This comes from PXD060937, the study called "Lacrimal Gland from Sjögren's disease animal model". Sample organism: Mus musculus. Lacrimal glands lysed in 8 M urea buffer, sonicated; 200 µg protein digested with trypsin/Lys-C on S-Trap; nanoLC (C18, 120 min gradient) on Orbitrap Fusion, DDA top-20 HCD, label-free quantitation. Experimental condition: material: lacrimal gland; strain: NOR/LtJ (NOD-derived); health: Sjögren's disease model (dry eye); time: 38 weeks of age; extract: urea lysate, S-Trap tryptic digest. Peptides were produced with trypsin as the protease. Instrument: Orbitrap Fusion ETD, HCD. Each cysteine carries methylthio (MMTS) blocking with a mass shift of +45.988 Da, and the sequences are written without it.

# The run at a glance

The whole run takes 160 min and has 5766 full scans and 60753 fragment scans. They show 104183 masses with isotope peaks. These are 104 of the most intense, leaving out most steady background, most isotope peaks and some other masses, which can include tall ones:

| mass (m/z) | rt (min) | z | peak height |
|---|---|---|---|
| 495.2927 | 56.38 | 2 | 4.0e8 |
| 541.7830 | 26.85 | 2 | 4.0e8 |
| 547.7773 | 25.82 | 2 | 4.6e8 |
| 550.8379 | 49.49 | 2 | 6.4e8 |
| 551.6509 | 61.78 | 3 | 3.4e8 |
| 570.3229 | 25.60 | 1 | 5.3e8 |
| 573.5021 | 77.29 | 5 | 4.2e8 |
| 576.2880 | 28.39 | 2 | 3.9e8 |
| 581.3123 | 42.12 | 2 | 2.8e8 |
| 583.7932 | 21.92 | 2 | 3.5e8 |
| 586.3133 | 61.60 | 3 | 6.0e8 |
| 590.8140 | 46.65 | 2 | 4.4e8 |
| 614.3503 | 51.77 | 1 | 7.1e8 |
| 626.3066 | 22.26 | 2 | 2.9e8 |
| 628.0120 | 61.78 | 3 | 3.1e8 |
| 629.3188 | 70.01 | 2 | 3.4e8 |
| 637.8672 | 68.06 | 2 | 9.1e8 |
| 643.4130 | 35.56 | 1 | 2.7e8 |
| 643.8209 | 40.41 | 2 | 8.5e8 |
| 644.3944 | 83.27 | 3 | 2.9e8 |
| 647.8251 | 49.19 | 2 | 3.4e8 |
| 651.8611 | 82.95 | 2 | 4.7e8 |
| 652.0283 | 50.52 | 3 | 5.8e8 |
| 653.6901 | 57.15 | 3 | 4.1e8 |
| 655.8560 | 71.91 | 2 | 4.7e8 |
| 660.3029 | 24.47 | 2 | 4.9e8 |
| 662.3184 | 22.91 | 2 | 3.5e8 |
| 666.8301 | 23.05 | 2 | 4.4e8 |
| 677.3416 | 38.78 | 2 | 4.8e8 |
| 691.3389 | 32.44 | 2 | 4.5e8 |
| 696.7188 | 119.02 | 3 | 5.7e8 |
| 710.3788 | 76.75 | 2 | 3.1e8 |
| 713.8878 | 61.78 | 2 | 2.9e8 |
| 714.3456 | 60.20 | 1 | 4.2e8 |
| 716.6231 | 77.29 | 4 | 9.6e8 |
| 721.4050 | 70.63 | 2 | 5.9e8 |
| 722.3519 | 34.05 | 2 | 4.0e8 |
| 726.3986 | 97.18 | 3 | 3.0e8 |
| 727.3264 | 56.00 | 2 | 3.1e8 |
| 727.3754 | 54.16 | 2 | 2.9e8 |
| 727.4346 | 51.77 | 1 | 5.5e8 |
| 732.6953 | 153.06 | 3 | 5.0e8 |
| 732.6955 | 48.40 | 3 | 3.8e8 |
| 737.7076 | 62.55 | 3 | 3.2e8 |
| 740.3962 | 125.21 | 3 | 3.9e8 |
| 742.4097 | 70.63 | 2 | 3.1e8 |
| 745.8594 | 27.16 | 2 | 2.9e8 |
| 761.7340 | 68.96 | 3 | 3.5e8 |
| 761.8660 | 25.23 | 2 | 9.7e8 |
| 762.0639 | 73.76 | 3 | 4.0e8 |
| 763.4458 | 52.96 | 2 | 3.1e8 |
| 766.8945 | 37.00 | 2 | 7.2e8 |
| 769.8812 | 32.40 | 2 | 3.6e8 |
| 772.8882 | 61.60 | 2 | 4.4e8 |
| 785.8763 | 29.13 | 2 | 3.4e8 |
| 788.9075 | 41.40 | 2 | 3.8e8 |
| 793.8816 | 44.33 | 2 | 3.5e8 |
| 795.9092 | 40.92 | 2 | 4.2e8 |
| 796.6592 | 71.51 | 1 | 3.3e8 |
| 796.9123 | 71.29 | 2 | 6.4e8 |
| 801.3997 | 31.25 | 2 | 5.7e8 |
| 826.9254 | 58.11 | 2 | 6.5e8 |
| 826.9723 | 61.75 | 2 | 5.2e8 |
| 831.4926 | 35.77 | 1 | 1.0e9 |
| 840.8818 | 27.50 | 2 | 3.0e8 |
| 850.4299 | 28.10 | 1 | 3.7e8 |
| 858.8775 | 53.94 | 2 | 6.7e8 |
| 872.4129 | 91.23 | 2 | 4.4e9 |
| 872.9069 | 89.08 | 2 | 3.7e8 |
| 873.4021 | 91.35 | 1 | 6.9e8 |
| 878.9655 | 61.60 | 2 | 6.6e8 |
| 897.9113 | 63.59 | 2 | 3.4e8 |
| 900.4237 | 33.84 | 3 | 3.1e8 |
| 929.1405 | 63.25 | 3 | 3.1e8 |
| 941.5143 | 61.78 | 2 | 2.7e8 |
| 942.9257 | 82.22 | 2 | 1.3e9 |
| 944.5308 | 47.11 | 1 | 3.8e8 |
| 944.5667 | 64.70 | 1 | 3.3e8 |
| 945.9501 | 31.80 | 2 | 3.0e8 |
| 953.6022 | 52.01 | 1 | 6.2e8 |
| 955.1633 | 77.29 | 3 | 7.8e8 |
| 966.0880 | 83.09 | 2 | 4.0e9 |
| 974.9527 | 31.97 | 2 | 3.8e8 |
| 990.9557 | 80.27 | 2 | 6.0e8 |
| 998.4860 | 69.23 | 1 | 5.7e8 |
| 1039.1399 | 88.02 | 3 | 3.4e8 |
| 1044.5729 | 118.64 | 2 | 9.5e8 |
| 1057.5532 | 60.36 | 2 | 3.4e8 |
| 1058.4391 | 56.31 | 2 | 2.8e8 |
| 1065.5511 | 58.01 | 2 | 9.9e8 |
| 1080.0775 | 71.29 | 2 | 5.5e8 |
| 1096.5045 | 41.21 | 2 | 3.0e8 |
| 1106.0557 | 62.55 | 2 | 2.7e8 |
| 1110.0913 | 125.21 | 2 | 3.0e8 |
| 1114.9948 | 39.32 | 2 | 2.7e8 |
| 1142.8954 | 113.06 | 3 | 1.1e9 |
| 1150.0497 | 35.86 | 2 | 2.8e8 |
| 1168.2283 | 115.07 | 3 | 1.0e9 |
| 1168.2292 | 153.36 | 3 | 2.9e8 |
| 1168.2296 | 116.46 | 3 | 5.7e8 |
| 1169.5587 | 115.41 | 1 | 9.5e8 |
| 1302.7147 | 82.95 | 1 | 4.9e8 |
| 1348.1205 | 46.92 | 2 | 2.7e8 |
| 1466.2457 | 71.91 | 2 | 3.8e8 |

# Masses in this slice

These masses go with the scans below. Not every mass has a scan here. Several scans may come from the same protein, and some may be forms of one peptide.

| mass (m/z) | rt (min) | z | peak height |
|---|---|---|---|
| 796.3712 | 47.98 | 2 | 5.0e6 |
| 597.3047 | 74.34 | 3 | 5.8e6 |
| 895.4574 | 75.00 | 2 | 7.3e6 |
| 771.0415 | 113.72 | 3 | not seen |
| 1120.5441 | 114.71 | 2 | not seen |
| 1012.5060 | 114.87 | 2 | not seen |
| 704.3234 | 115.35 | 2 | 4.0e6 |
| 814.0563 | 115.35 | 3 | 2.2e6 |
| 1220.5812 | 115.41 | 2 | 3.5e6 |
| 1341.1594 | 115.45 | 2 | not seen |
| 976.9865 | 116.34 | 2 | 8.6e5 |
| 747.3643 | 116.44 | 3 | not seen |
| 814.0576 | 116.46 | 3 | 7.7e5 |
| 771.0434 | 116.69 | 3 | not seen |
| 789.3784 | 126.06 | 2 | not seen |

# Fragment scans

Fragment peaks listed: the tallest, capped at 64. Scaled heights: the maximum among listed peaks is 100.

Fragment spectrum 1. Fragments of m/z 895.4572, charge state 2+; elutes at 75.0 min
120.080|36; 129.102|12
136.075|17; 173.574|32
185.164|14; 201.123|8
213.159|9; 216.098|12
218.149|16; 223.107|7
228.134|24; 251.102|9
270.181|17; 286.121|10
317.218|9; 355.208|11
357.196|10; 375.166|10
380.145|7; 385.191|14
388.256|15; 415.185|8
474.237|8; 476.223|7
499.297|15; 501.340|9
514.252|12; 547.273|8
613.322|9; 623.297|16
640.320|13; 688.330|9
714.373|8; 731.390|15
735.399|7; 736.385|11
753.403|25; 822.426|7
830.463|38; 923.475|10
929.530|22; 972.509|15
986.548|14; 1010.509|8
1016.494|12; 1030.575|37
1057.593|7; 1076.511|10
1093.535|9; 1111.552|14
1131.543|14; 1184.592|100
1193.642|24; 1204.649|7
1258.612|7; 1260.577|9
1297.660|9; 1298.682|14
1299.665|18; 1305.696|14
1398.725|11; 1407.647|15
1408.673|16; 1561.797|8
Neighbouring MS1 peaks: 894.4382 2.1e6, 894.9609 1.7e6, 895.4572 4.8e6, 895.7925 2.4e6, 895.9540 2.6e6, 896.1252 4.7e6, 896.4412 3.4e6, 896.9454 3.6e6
Potential peptides: {"LVGLFEDTNLCAIHAK": "90%"}
Fragment annotation: 120.080 is imm. F, 129.102 is y1-H2O, 185.164 is a2, 201.123 is y2-NH3, 213.159 is b2, 218.149 is y2, 270.181 is b3, 355.208 is y3, 688.330 is y6, 1016.494 is y9, 1131.543 is y10, 1260.577 is y11, 1407.647 is y12

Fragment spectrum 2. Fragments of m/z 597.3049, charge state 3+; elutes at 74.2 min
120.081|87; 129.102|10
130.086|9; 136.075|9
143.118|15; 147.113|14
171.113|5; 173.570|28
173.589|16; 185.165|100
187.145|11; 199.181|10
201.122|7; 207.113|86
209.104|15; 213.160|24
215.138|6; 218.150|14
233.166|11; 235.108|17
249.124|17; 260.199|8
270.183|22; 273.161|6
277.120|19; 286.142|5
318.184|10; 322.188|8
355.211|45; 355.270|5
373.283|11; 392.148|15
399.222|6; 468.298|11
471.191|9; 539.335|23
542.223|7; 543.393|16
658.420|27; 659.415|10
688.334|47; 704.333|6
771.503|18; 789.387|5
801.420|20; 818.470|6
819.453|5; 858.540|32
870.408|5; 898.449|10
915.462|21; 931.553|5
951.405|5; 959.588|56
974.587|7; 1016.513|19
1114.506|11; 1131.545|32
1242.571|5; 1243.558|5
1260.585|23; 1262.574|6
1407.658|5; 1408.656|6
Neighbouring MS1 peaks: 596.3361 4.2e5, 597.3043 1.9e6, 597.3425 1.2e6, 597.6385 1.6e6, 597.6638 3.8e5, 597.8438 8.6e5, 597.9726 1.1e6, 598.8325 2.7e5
Same neutral mass as scan 1, at another charge. Shared peaks include that scan's b3, y2, y3, y6, y9, y10, y11 and y12.
Potential peptides: {"LVGLFEDTNLCAIHAK": "99%"}
Fragment annotation: 120.081 is imm. F, 129.102 is y1-H2O, 130.086 is y1-NH3, 143.118 is internal-GL-CO, 147.113 is y1, 171.113 is internal-GL, 185.165 is a2, 201.122 is y2-NH3, 209.104 is internal-HA, 213.160 is b2, 218.150 is y2, 249.124 is internal-FE-CO, 270.183 is b3, 277.120 is internal-FE, 318.184 is internal-GLF, 355.211 is y3, 392.148 is internal-FED, 468.298 is y4, 471.191 is internal-CAIH, 539.335 is y5, 688.334 is y6, 704.333 is y12++, 789.387 is y14++, 801.420 is y7, 898.449 is y8-NH3, 915.462 is y8, 1016.513 is y9, 1114.506 is y10-NH3, 1131.545 is y10, 1242.571 is y11-H2O, 1243.558 is y11-NH3, 1260.585 is y11, 1407.658 is y12, 1408.656 is y12 13C

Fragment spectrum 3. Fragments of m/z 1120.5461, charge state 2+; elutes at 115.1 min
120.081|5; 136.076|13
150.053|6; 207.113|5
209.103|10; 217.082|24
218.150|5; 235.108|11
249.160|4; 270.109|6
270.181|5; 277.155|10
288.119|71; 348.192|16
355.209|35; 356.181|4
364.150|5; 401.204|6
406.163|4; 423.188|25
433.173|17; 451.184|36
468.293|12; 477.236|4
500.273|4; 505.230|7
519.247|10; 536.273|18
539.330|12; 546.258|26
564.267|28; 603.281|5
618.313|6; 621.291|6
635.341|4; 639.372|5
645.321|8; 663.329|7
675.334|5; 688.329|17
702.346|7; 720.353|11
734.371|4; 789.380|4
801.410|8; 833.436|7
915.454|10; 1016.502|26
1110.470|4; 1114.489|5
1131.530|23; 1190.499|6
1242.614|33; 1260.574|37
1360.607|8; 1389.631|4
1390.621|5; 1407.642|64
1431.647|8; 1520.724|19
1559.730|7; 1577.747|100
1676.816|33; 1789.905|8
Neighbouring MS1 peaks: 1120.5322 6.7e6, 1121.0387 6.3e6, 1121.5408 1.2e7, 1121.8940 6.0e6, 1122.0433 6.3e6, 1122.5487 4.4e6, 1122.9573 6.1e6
Relative to scan 1, the neutral mass is about 450.18 Da heavier. Shared peaks include scan 1's y2, y3, y6, y9, y10, y11 and y12. Moved by the same mass: that scan's b2 to 663.329 (b6 here), b3 to 720.353 (b7 here).
Potential peptides: {"SEAYLVGLFEDTNLCAIHAK": "90%"}
Fragment annotation: 120.081 is imm. F, 136.076 is imm. Y, 207.113 is internal-AY-CO, 209.103 is internal-HA, 217.082 is b2, 218.150 is y2, 235.108 is internal-AY, 249.160 is internal-YL-CO, 270.109 is b3-H2O, 270.181 is internal-LVG, 277.155 is internal-YL, 288.119 is b3, 348.192 is internal-AYL, 355.209 is y3, 364.150 is internal-EAY, 423.188 is a4, 433.173 is b4-H2O, 451.184 is b4, 468.293 is y4, 477.236 is internal-EAYL, 505.230 is internal-LFED, 536.273 is a5, 539.330 is y5, 546.258 is b5-H2O, 564.267 is b5, 635.341 is a6, 645.321 is b6-H2O, 663.329 is b6, 688.329 is y6, 702.346 is b7-H2O, 720.353 is b7, 789.380 is y14++, 801.410 is y7, 833.436 is b8, 915.454 is y8, 1016.502 is y9, 1131.530 is y10, 1260.574 is y11, 1389.631 is y12-H2O, 1390.621 is y12-NH3, 1407.642 is y12, 1520.724 is y13, 1559.730 is y14-H2O, 1577.747 is y14, 1676.816 is y15, 1789.905 is y16

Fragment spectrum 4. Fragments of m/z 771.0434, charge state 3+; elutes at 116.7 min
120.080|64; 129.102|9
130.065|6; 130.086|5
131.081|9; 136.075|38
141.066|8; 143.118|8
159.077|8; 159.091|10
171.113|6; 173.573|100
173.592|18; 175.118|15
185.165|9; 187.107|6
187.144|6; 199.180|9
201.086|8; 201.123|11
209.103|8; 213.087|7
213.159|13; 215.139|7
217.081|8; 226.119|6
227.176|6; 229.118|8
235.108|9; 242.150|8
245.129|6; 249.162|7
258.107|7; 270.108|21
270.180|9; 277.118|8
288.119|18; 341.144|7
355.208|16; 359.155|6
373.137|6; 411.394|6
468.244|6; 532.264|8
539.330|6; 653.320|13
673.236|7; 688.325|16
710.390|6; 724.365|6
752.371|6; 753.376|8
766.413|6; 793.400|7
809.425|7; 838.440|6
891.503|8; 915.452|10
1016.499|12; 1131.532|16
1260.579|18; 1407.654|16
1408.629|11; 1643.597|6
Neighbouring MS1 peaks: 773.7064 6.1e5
Against scan 3, this peptide measures about 71.03 Da heavier. Shared peaks include that scan's y3, y5, y6, y8, y9, y10, y11 and y12. Moved by the same mass: that scan's b2 to 288.119 (b3 here), b3 to 359.155 (b4 here).
Potential peptides: {"ASEAYLVGLFEDTNLCAIHAK": "99%"}
Fragment annotation: 120.080 is imm. F, 129.102 is y1-H2O, 130.086 is y1-NH3, 131.081 is a2, 136.075 is imm. Y, 141.066 is b2-H2O, 143.118 is internal-GL-CO, 159.077 is b2, 171.113 is internal-GL, 185.165 is internal-LV-CO, 201.086 is internal-EA, 201.123 is y2-NH3, 209.103 is internal-HA, 213.159 is internal-LV, 217.081 is internal-SE, 235.108 is internal-AY, 270.108 is b3-H2O, 270.180 is internal-LVG, 277.118 is internal-FE, 288.119 is b3, 341.144 is b4-H2O, 355.208 is y3, 359.155 is b4, 539.330 is y5, 688.325 is y6, 915.452 is y8, 1016.499 is y9, 1131.532 is y10, 1260.579 is y11, 1407.654 is y12

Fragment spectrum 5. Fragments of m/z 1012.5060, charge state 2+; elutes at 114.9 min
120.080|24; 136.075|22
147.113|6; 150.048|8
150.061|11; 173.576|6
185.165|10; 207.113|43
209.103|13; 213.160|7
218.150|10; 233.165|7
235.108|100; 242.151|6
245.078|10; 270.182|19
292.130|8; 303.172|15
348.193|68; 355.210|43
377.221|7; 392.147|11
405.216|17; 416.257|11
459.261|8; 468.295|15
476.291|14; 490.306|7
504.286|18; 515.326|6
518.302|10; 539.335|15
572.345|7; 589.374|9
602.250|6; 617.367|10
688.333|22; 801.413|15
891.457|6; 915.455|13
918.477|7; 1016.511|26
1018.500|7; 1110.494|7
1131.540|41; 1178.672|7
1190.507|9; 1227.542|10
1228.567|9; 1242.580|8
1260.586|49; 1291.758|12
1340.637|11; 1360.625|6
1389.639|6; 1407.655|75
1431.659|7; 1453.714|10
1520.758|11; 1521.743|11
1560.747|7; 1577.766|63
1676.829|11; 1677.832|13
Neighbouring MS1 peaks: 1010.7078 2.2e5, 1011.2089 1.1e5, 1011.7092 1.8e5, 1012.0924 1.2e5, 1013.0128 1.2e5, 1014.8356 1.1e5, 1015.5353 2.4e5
Relative to scan 3, this peptide measures about 216.08 Da lighter. Shared peaks include scan 3's y7, y8, y9, y10, y11, y12, y14 and y15. Shifted by that mass: scan 3's b4 to 235.108 (b2 here), b5 to 348.193 (b3 here), b8 to 617.367 (b6 here).
Potential peptides: {"AYLVGLFEDTNLCAIHAK": "99%"}
Fragment annotation: 120.080 is imm. F, 136.075 is imm. Y, 147.113 is y1, 185.165 is internal-LV-CO, 207.113 is a2, 209.103 is internal-HA, 213.160 is internal-LV, 218.150 is y2, 235.108 is b2, 245.078 is internal-ED, 270.182 is internal-LVG, 348.193 is b3, 355.210 is y3, 392.147 is internal-FED, 468.295 is y4, 476.291 is a5, 504.286 is b5, 539.335 is y5, 589.374 is a6, 617.367 is b6, 688.333 is y6, 801.413 is y7, 915.455 is y8, 1016.511 is y9, 1131.540 is y10, 1242.580 is y11-H2O, 1260.586 is y11, 1389.639 is y12-H2O, 1407.655 is y12, 1520.758 is y13, 1560.747 is y14-NH3, 1577.766 is y14, 1676.829 is y15, 1677.832 is y15 13C

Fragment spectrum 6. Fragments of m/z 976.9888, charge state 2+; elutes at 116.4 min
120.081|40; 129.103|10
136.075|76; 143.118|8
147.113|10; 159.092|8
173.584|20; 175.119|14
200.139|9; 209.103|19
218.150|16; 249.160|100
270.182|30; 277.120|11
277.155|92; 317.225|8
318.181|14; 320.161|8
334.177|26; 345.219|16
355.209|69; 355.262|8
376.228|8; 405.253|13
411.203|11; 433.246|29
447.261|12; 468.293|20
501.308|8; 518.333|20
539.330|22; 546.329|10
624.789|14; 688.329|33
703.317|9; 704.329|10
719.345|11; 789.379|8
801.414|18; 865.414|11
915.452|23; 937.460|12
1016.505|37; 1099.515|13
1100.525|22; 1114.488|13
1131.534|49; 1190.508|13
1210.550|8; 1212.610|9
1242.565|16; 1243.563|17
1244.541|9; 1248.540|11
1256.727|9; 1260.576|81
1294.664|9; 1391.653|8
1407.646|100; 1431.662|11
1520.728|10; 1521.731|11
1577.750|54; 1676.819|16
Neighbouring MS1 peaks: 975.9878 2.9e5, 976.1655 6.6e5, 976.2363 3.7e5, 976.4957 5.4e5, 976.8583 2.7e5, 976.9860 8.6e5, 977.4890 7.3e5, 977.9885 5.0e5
Compared with scan 5, this peptide measures about 71.03 Da lighter. Recurring here: scan 5's y8, y9, y10, y11, y12, y13, y14 and y15. Moved by the same mass: that scan's b3 to 277.155 (b2 here), b5 to 433.246 (b4 here), b6 to 546.329 (b5 here).
Potential peptides: {"YLVGLFEDTNLCAIHAK": "99%"}
Fragment annotation: 120.081 is imm. F, 129.103 is y1-H2O, 136.075 is imm. Y, 147.113 is y1, 200.139 is y2-H2O, 209.103 is internal-HA, 218.150 is y2, 249.160 is a2, 270.182 is internal-LVG, 277.120 is internal-FE, 277.155 is b2, 318.181 is internal-GLF, 355.209 is y3, 376.228 is b3, 405.253 is a4, 433.246 is b4, 468.293 is y4, 518.333 is a5, 539.330 is y5, 546.329 is b5, 688.329 is y6, 704.329 is y12++, 789.379 is y14++, 801.414 is y7, 915.452 is y8, 937.460 is b8, 1016.505 is y9, 1131.534 is y10, 1242.565 is y11-H2O, 1243.563 is y11-NH3, 1260.576 is y11, 1407.646 is y12, 1520.728 is y13, 1521.731 is y13 13C, 1577.750 is y14, 1676.819 is y15

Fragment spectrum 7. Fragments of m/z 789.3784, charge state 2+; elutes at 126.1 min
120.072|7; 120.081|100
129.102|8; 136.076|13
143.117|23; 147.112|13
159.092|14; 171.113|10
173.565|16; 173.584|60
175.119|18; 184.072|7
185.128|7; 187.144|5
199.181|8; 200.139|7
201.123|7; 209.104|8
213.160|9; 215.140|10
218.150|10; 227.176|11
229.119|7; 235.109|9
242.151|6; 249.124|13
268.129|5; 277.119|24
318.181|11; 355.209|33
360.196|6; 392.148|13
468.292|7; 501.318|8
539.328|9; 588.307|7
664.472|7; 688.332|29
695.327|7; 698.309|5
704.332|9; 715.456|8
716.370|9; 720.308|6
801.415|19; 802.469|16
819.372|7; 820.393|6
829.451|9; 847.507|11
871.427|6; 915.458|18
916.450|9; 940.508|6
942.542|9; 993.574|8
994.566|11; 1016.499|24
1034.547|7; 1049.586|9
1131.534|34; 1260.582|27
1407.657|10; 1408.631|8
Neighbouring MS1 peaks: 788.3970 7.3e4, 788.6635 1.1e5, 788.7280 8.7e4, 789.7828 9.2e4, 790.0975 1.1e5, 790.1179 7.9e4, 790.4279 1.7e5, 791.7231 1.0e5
Against scan 2, the neutral mass is about 212.15 Da lighter. Shared peaks include scan 2's y6, y7, y8, y9, y10, y11, y12 and y12++.
Potential peptides: {"GLFEDTNLCAIHAK": "99%"}
Fragment annotation: 120.081 is imm. F, 129.102 is y1-H2O, 143.117 is a2, 147.112 is y1, 171.113 is b2, 185.128 is internal-AI, 200.139 is y2-H2O, 201.123 is y2-NH3, 209.104 is internal-HA, 218.150 is y2, 249.124 is internal-FE-CO, 277.119 is internal-FE, 318.181 is b3, 355.209 is y3, 392.148 is internal-FED, 468.292 is y4, 539.328 is y5, 688.332 is y6, 695.327 is y12-H2O++, 704.332 is y12++, 801.415 is y7, 915.458 is y8, 1016.499 is y9, 1131.534 is y10, 1260.582 is y11, 1407.657 is y12

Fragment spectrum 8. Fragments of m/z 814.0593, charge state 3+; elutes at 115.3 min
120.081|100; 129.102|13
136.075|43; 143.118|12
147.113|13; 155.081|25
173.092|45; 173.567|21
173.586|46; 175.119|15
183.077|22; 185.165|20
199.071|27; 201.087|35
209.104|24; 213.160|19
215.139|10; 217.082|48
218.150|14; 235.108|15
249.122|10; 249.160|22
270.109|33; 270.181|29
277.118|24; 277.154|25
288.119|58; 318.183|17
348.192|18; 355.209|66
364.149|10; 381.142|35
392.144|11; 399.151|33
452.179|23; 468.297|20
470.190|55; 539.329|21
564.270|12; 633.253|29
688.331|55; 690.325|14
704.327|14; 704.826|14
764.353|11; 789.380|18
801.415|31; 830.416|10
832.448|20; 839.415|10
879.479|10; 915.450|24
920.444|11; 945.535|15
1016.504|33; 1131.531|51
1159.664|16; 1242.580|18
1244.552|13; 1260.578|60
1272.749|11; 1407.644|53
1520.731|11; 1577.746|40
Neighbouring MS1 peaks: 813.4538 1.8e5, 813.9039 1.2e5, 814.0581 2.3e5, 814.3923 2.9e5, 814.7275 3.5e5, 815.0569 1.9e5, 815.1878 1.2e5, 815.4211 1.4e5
Compared with scan 4, this peptide measures about 129.05 Da heavier. The peaks in common include scan 4's y3, y5, y6, y8, y9, y10, y11 and y12. Shifted by that mass: scan 4's b2 to 288.119 (b3 here).
Potential peptides: {"EASEAYLVGLFEDTNLCAIHAK": "99%"}
Fragment annotation: 120.081 is imm. F, 129.102 is y1-H2O, 136.075 is imm. Y, 147.113 is y1, 173.092 is a2, 183.077 is b2-H2O, 185.165 is internal-LV-CO, 199.071 is internal-SE-H2O, 201.087 is b2, 209.104 is internal-HA, 213.160 is internal-LV, 217.082 is internal-SE, 218.150 is y2, 235.108 is internal-AY, 249.122 is internal-FE-CO, 249.160 is internal-YL-CO, 270.109 is b3-H2O, 270.181 is internal-LVG, 277.118 is internal-FE, 277.154 is internal-YL, 288.119 is b3, 318.183 is internal-GLF, 348.192 is internal-AYL, 355.209 is y3, 364.149 is internal-EAY, 392.144 is internal-FED, 399.151 is b4-H2O, 468.297 is y4, 470.190 is b5-H2O, 539.329 is y5, 633.253 is b6-H2O, 688.331 is y6, 704.327 is y12++, 704.826 is y12++ 13C, 764.353 is b7, 789.380 is y14++, 801.415 is y7, 915.450 is y8, 920.444 is b9, 1016.504 is y9, 1131.531 is y10, 1242.580 is y11-H2O, 1260.578 is y11, 1407.644 is y12, 1520.731 is y13, 1577.746 is y14

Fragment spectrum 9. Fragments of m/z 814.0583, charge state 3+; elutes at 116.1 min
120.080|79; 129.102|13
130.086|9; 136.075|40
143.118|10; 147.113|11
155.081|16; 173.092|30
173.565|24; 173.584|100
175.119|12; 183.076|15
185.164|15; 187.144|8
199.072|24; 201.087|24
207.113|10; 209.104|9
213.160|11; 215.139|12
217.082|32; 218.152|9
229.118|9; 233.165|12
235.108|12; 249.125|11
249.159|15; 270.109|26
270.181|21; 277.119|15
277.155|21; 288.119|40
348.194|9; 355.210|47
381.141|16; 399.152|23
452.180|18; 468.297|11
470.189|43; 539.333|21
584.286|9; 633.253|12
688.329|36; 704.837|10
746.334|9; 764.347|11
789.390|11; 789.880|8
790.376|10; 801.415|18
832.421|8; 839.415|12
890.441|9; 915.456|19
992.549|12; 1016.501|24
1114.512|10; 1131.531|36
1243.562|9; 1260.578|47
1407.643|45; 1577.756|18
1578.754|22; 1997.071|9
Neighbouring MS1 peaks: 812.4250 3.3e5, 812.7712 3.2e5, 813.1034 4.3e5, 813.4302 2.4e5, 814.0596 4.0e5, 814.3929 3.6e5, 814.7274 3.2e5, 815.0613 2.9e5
The same precursor as scan 8. Shared peaks include scan 8's y7, y8, y9, y10, y11, y12, y14 and y14++.
Potential peptides: {"EASEAYLVGLFEDTNLCAIHAK": "99%"}
Fragment annotation: 120.080 is imm. F, 129.102 is y1-H2O, 130.086 is y1-NH3, 136.075 is imm. Y, 147.113 is y1, 173.092 is a2, 183.076 is b2-H2O, 185.164 is internal-LV-CO, 199.072 is internal-SE-H2O, 201.087 is b2, 207.113 is internal-AY-CO, 209.104 is internal-HA, 213.160 is internal-LV, 217.082 is internal-SE, 218.152 is y2, 235.108 is internal-AY, 249.125 is internal-FE-CO, 249.159 is internal-YL-CO, 270.109 is b3-H2O, 270.181 is internal-LVG, 277.119 is internal-FE, 277.155 is internal-YL, 288.119 is b3, 348.194 is internal-AYL, 355.210 is y3, 399.152 is b4-H2O, 468.297 is y4, 470.189 is b5-H2O, 539.333 is y5, 633.253 is b6-H2O, 688.329 is y6, 746.334 is b7-H2O, 764.347 is b7, 789.390 is y14++, 801.415 is y7, 915.456 is y8, 1016.501 is y9, 1114.512 is y10-NH3, 1131.531 is y10, 1243.562 is y11-NH3, 1260.578 is y11, 1407.643 is y12, 1577.756 is y14, 1578.754 is y14 13C

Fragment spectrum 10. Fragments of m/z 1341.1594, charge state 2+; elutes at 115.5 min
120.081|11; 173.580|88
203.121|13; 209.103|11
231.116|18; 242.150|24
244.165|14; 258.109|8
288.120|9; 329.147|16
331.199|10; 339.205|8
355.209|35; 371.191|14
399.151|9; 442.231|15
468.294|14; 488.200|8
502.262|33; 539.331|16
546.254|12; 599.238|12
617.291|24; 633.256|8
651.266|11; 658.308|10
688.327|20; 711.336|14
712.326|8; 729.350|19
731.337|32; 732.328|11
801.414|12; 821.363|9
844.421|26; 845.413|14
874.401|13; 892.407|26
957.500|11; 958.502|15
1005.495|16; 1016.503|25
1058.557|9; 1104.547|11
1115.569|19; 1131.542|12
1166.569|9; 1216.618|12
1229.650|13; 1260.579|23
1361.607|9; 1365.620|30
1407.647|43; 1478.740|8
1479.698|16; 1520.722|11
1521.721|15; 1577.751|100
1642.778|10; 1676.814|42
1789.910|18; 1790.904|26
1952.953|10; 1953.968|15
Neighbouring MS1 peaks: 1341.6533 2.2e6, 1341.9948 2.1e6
Compared with scan 8, the neutral mass is about 241.15 Da heavier. The peaks in common include scan 8's y6, y7, y9, y10, y11, y12, y13 and y14. Moved by the same mass: scan 8's b2 to 442.231 (b4 here), b7 to 1005.495 (b9 here).
Potential peptides: {"LQEASEAYLVGLFEDTNLCAIHAK": "90%"}
Fragment annotation: 120.081 is imm. F, 209.103 is internal-HA, 242.150 is b2, 258.109 is internal-QE, 288.120 is internal-EAS, 329.147 is internal-QEA, 355.209 is y3, 371.191 is b3, 442.231 is b4, 468.294 is y4, 539.331 is y5, 658.308 is b6, 688.327 is y6, 711.336 is b7-H2O, 712.326 is b7-NH3, 729.350 is b7, 801.414 is y7, 874.401 is b8-H2O, 892.407 is b8, 1005.495 is b9, 1016.503 is y9, 1104.547 is b10, 1131.542 is y10, 1260.579 is y11, 1407.647 is y12, 1520.722 is y13, 1521.721 is y13 13C, 1577.751 is y14, 1676.814 is y15, 1789.910 is y16, 1790.904 is y16 13C, 1952.953 is y17, 1953.968 is y17 13C

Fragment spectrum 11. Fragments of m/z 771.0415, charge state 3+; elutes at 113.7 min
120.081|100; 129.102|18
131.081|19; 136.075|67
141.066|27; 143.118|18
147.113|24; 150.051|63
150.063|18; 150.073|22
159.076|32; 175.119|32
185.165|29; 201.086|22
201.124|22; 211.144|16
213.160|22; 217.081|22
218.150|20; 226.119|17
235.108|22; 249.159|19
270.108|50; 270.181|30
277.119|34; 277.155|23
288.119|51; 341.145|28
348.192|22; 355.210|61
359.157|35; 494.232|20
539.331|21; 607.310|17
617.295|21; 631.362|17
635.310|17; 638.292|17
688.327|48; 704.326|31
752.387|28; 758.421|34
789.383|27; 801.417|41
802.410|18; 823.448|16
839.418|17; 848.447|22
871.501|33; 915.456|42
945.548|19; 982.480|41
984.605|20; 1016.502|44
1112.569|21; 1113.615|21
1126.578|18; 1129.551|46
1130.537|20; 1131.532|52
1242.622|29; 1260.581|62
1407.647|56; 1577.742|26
The same precursor as scan 4, but 3 min earlier. Recurring here: that scan's y3, y5, y6, y8, y9, y10, y11 and y12.
Potential peptides: {"ASEAYLVGLFEDTNLCAIHAK": "99%"}
Fragment annotation: 120.081 is imm. F, 129.102 is y1-H2O, 131.081 is a2, 136.075 is imm. Y, 141.066 is b2-H2O, 147.113 is y1, 159.076 is b2, 185.165 is internal-LV-CO, 201.086 is internal-EA, 201.124 is y2-NH3, 213.160 is internal-LV, 217.081 is internal-SE, 218.150 is y2, 235.108 is internal-AY, 249.159 is internal-YL-CO, 270.108 is b3-H2O, 270.181 is internal-LVG, 277.119 is internal-FE, 277.155 is internal-YL, 288.119 is b3, 341.145 is b4-H2O, 348.192 is internal-AYL, 355.210 is y3, 359.157 is b4, 539.331 is y5, 607.310 is a6, 617.295 is b6-H2O, 635.310 is b6, 688.327 is y6, 704.326 is y12++, 789.383 is y14++, 801.417 is y7, 915.456 is y8, 1016.502 is y9, 1131.532 is y10, 1260.581 is y11, 1407.647 is y12, 1577.742 is y14

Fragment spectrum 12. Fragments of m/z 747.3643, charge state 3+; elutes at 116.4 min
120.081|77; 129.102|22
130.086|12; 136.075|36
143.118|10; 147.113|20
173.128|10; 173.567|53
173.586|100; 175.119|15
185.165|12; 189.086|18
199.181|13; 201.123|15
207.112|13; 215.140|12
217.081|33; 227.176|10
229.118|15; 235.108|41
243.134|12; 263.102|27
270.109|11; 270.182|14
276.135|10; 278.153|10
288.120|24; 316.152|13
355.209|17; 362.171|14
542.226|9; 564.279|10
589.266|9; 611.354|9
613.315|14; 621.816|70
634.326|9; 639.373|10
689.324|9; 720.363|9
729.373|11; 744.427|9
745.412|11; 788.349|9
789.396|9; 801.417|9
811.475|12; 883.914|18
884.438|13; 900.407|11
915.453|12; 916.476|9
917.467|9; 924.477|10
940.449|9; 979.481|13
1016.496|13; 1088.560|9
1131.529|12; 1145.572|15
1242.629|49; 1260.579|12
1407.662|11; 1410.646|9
Same neutral mass as scan 3, at another charge. Recurring here: scan 3's b7, y3, y7, y8, y9, y10, y11 and y12.
Potential peptides: {"SEAYLVGLFEDTNLCAIHAK": "99%"}
Fragment annotation: 120.081 is imm. F, 129.102 is y1-H2O, 130.086 is y1-NH3, 136.075 is imm. Y, 147.113 is y1, 189.086 is a2, 201.123 is y2-NH3, 217.081 is b2, 270.109 is b3-H2O, 270.182 is internal-LVG, 288.120 is b3, 355.209 is y3, 720.363 is b7, 801.417 is y7, 915.453 is y8, 1016.496 is y9, 1131.529 is y10, 1260.579 is y11, 1407.662 is y12

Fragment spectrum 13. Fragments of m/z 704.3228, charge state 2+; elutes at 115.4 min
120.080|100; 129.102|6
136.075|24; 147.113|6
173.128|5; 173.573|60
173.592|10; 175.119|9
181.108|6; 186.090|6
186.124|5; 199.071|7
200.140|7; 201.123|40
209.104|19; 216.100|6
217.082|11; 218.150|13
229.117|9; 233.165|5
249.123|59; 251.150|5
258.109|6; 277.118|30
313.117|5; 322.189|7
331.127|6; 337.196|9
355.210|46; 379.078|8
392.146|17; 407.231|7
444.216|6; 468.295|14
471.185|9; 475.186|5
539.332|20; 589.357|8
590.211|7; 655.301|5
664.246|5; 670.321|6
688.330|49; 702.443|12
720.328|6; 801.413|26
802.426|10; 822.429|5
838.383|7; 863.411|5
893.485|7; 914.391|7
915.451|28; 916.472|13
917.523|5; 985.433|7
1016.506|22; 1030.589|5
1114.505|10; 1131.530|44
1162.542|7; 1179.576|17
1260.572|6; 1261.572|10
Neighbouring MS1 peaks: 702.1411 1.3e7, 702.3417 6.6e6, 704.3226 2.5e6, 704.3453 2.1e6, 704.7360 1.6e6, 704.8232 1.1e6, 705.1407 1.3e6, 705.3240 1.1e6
Against scan 7, this peptide measures about 170.11 Da lighter. Shared peaks include scan 7's y4, y5, y6, y7, y8, y9, y10 and y11.
Potential peptides: {"FEDTNLCAIHAK": "99%"}
Fragment annotation: 120.080 is imm. F, 129.102 is y1-H2O, 147.113 is y1, 181.108 is internal-HA-CO, 199.071 is internal-DT-H2O, 200.140 is y2-H2O, 201.123 is y2-NH3, 209.104 is internal-HA, 216.100 is internal-TN, 217.082 is internal-DT, 218.150 is y2, 249.123 is a2, 251.150 is internal-IH, 277.118 is b2, 313.117 is internal-DTN-H2O, 322.189 is internal-AIH, 331.127 is internal-DTN, 337.196 is y3-H2O, 355.210 is y3, 392.146 is b3, 468.295 is y4, 471.185 is internal-CAIH, 475.186 is b4-H2O, 539.332 is y5, 590.211 is b5-NH3, 688.330 is y6, 720.328 is b6, 801.413 is y7, 915.451 is y8, 1016.506 is y9, 1114.505 is y10-NH3, 1131.530 is y10, 1260.572 is y11, 1261.572 is y11 13C

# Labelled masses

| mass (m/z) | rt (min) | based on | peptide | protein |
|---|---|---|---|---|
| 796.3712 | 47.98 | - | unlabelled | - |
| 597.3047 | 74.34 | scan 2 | LVGLFEDTNLCAIHAK | H3-3a (or a close relative) |
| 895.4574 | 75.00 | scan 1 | LVGLFEDTNLCAIHAK | H3-3a (or a close relative) |
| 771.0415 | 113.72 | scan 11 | ASEAYLVGLFEDTNLCAIHAK | H3-3a (or a close relative) |
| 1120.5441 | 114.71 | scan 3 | SEAYLVGLFEDTNLCAIHAK | H3-3a (or a close relative) |
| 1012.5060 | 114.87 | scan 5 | AYLVGLFEDTNLCAIHAK | H3-3a (or a close relative) |
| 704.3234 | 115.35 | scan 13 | FEDTNLCAIHAK | H3-3a (or a close relative) |
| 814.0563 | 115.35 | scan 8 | EASEAYLVGLFEDTNLCAIHAK | H3-3a (or a close relative) |
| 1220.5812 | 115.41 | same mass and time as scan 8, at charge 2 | EASEAYLVGLFEDTNLCAIHAK | H3-3a (or a close relative) |
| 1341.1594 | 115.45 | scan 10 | LQEASEAYLVGLFEDTNLCAIHAK | H3-3a (or a close relative) |
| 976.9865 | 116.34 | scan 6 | YLVGLFEDTNLCAIHAK | H3-3a (or a close relative) |
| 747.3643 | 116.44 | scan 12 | SEAYLVGLFEDTNLCAIHAK | H3-3a (or a close relative) |
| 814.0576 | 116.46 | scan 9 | EASEAYLVGLFEDTNLCAIHAK | H3-3a (or a close relative) |
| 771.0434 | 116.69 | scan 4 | ASEAYLVGLFEDTNLCAIHAK | H3-3a (or a close relative) |
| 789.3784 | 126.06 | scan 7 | GLFEDTNLCAIHAK | H3-3a (or a close relative) |

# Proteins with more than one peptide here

- Scans 1, 2, 3, 4, 5, 6, 7, 8, 9, 10, 11, 12 and 13: 9 peptides of Histone H3.3 (H3-3a, P84244). These scans cover residues 93-116 of its 136 residues. Each could also come from a close relative.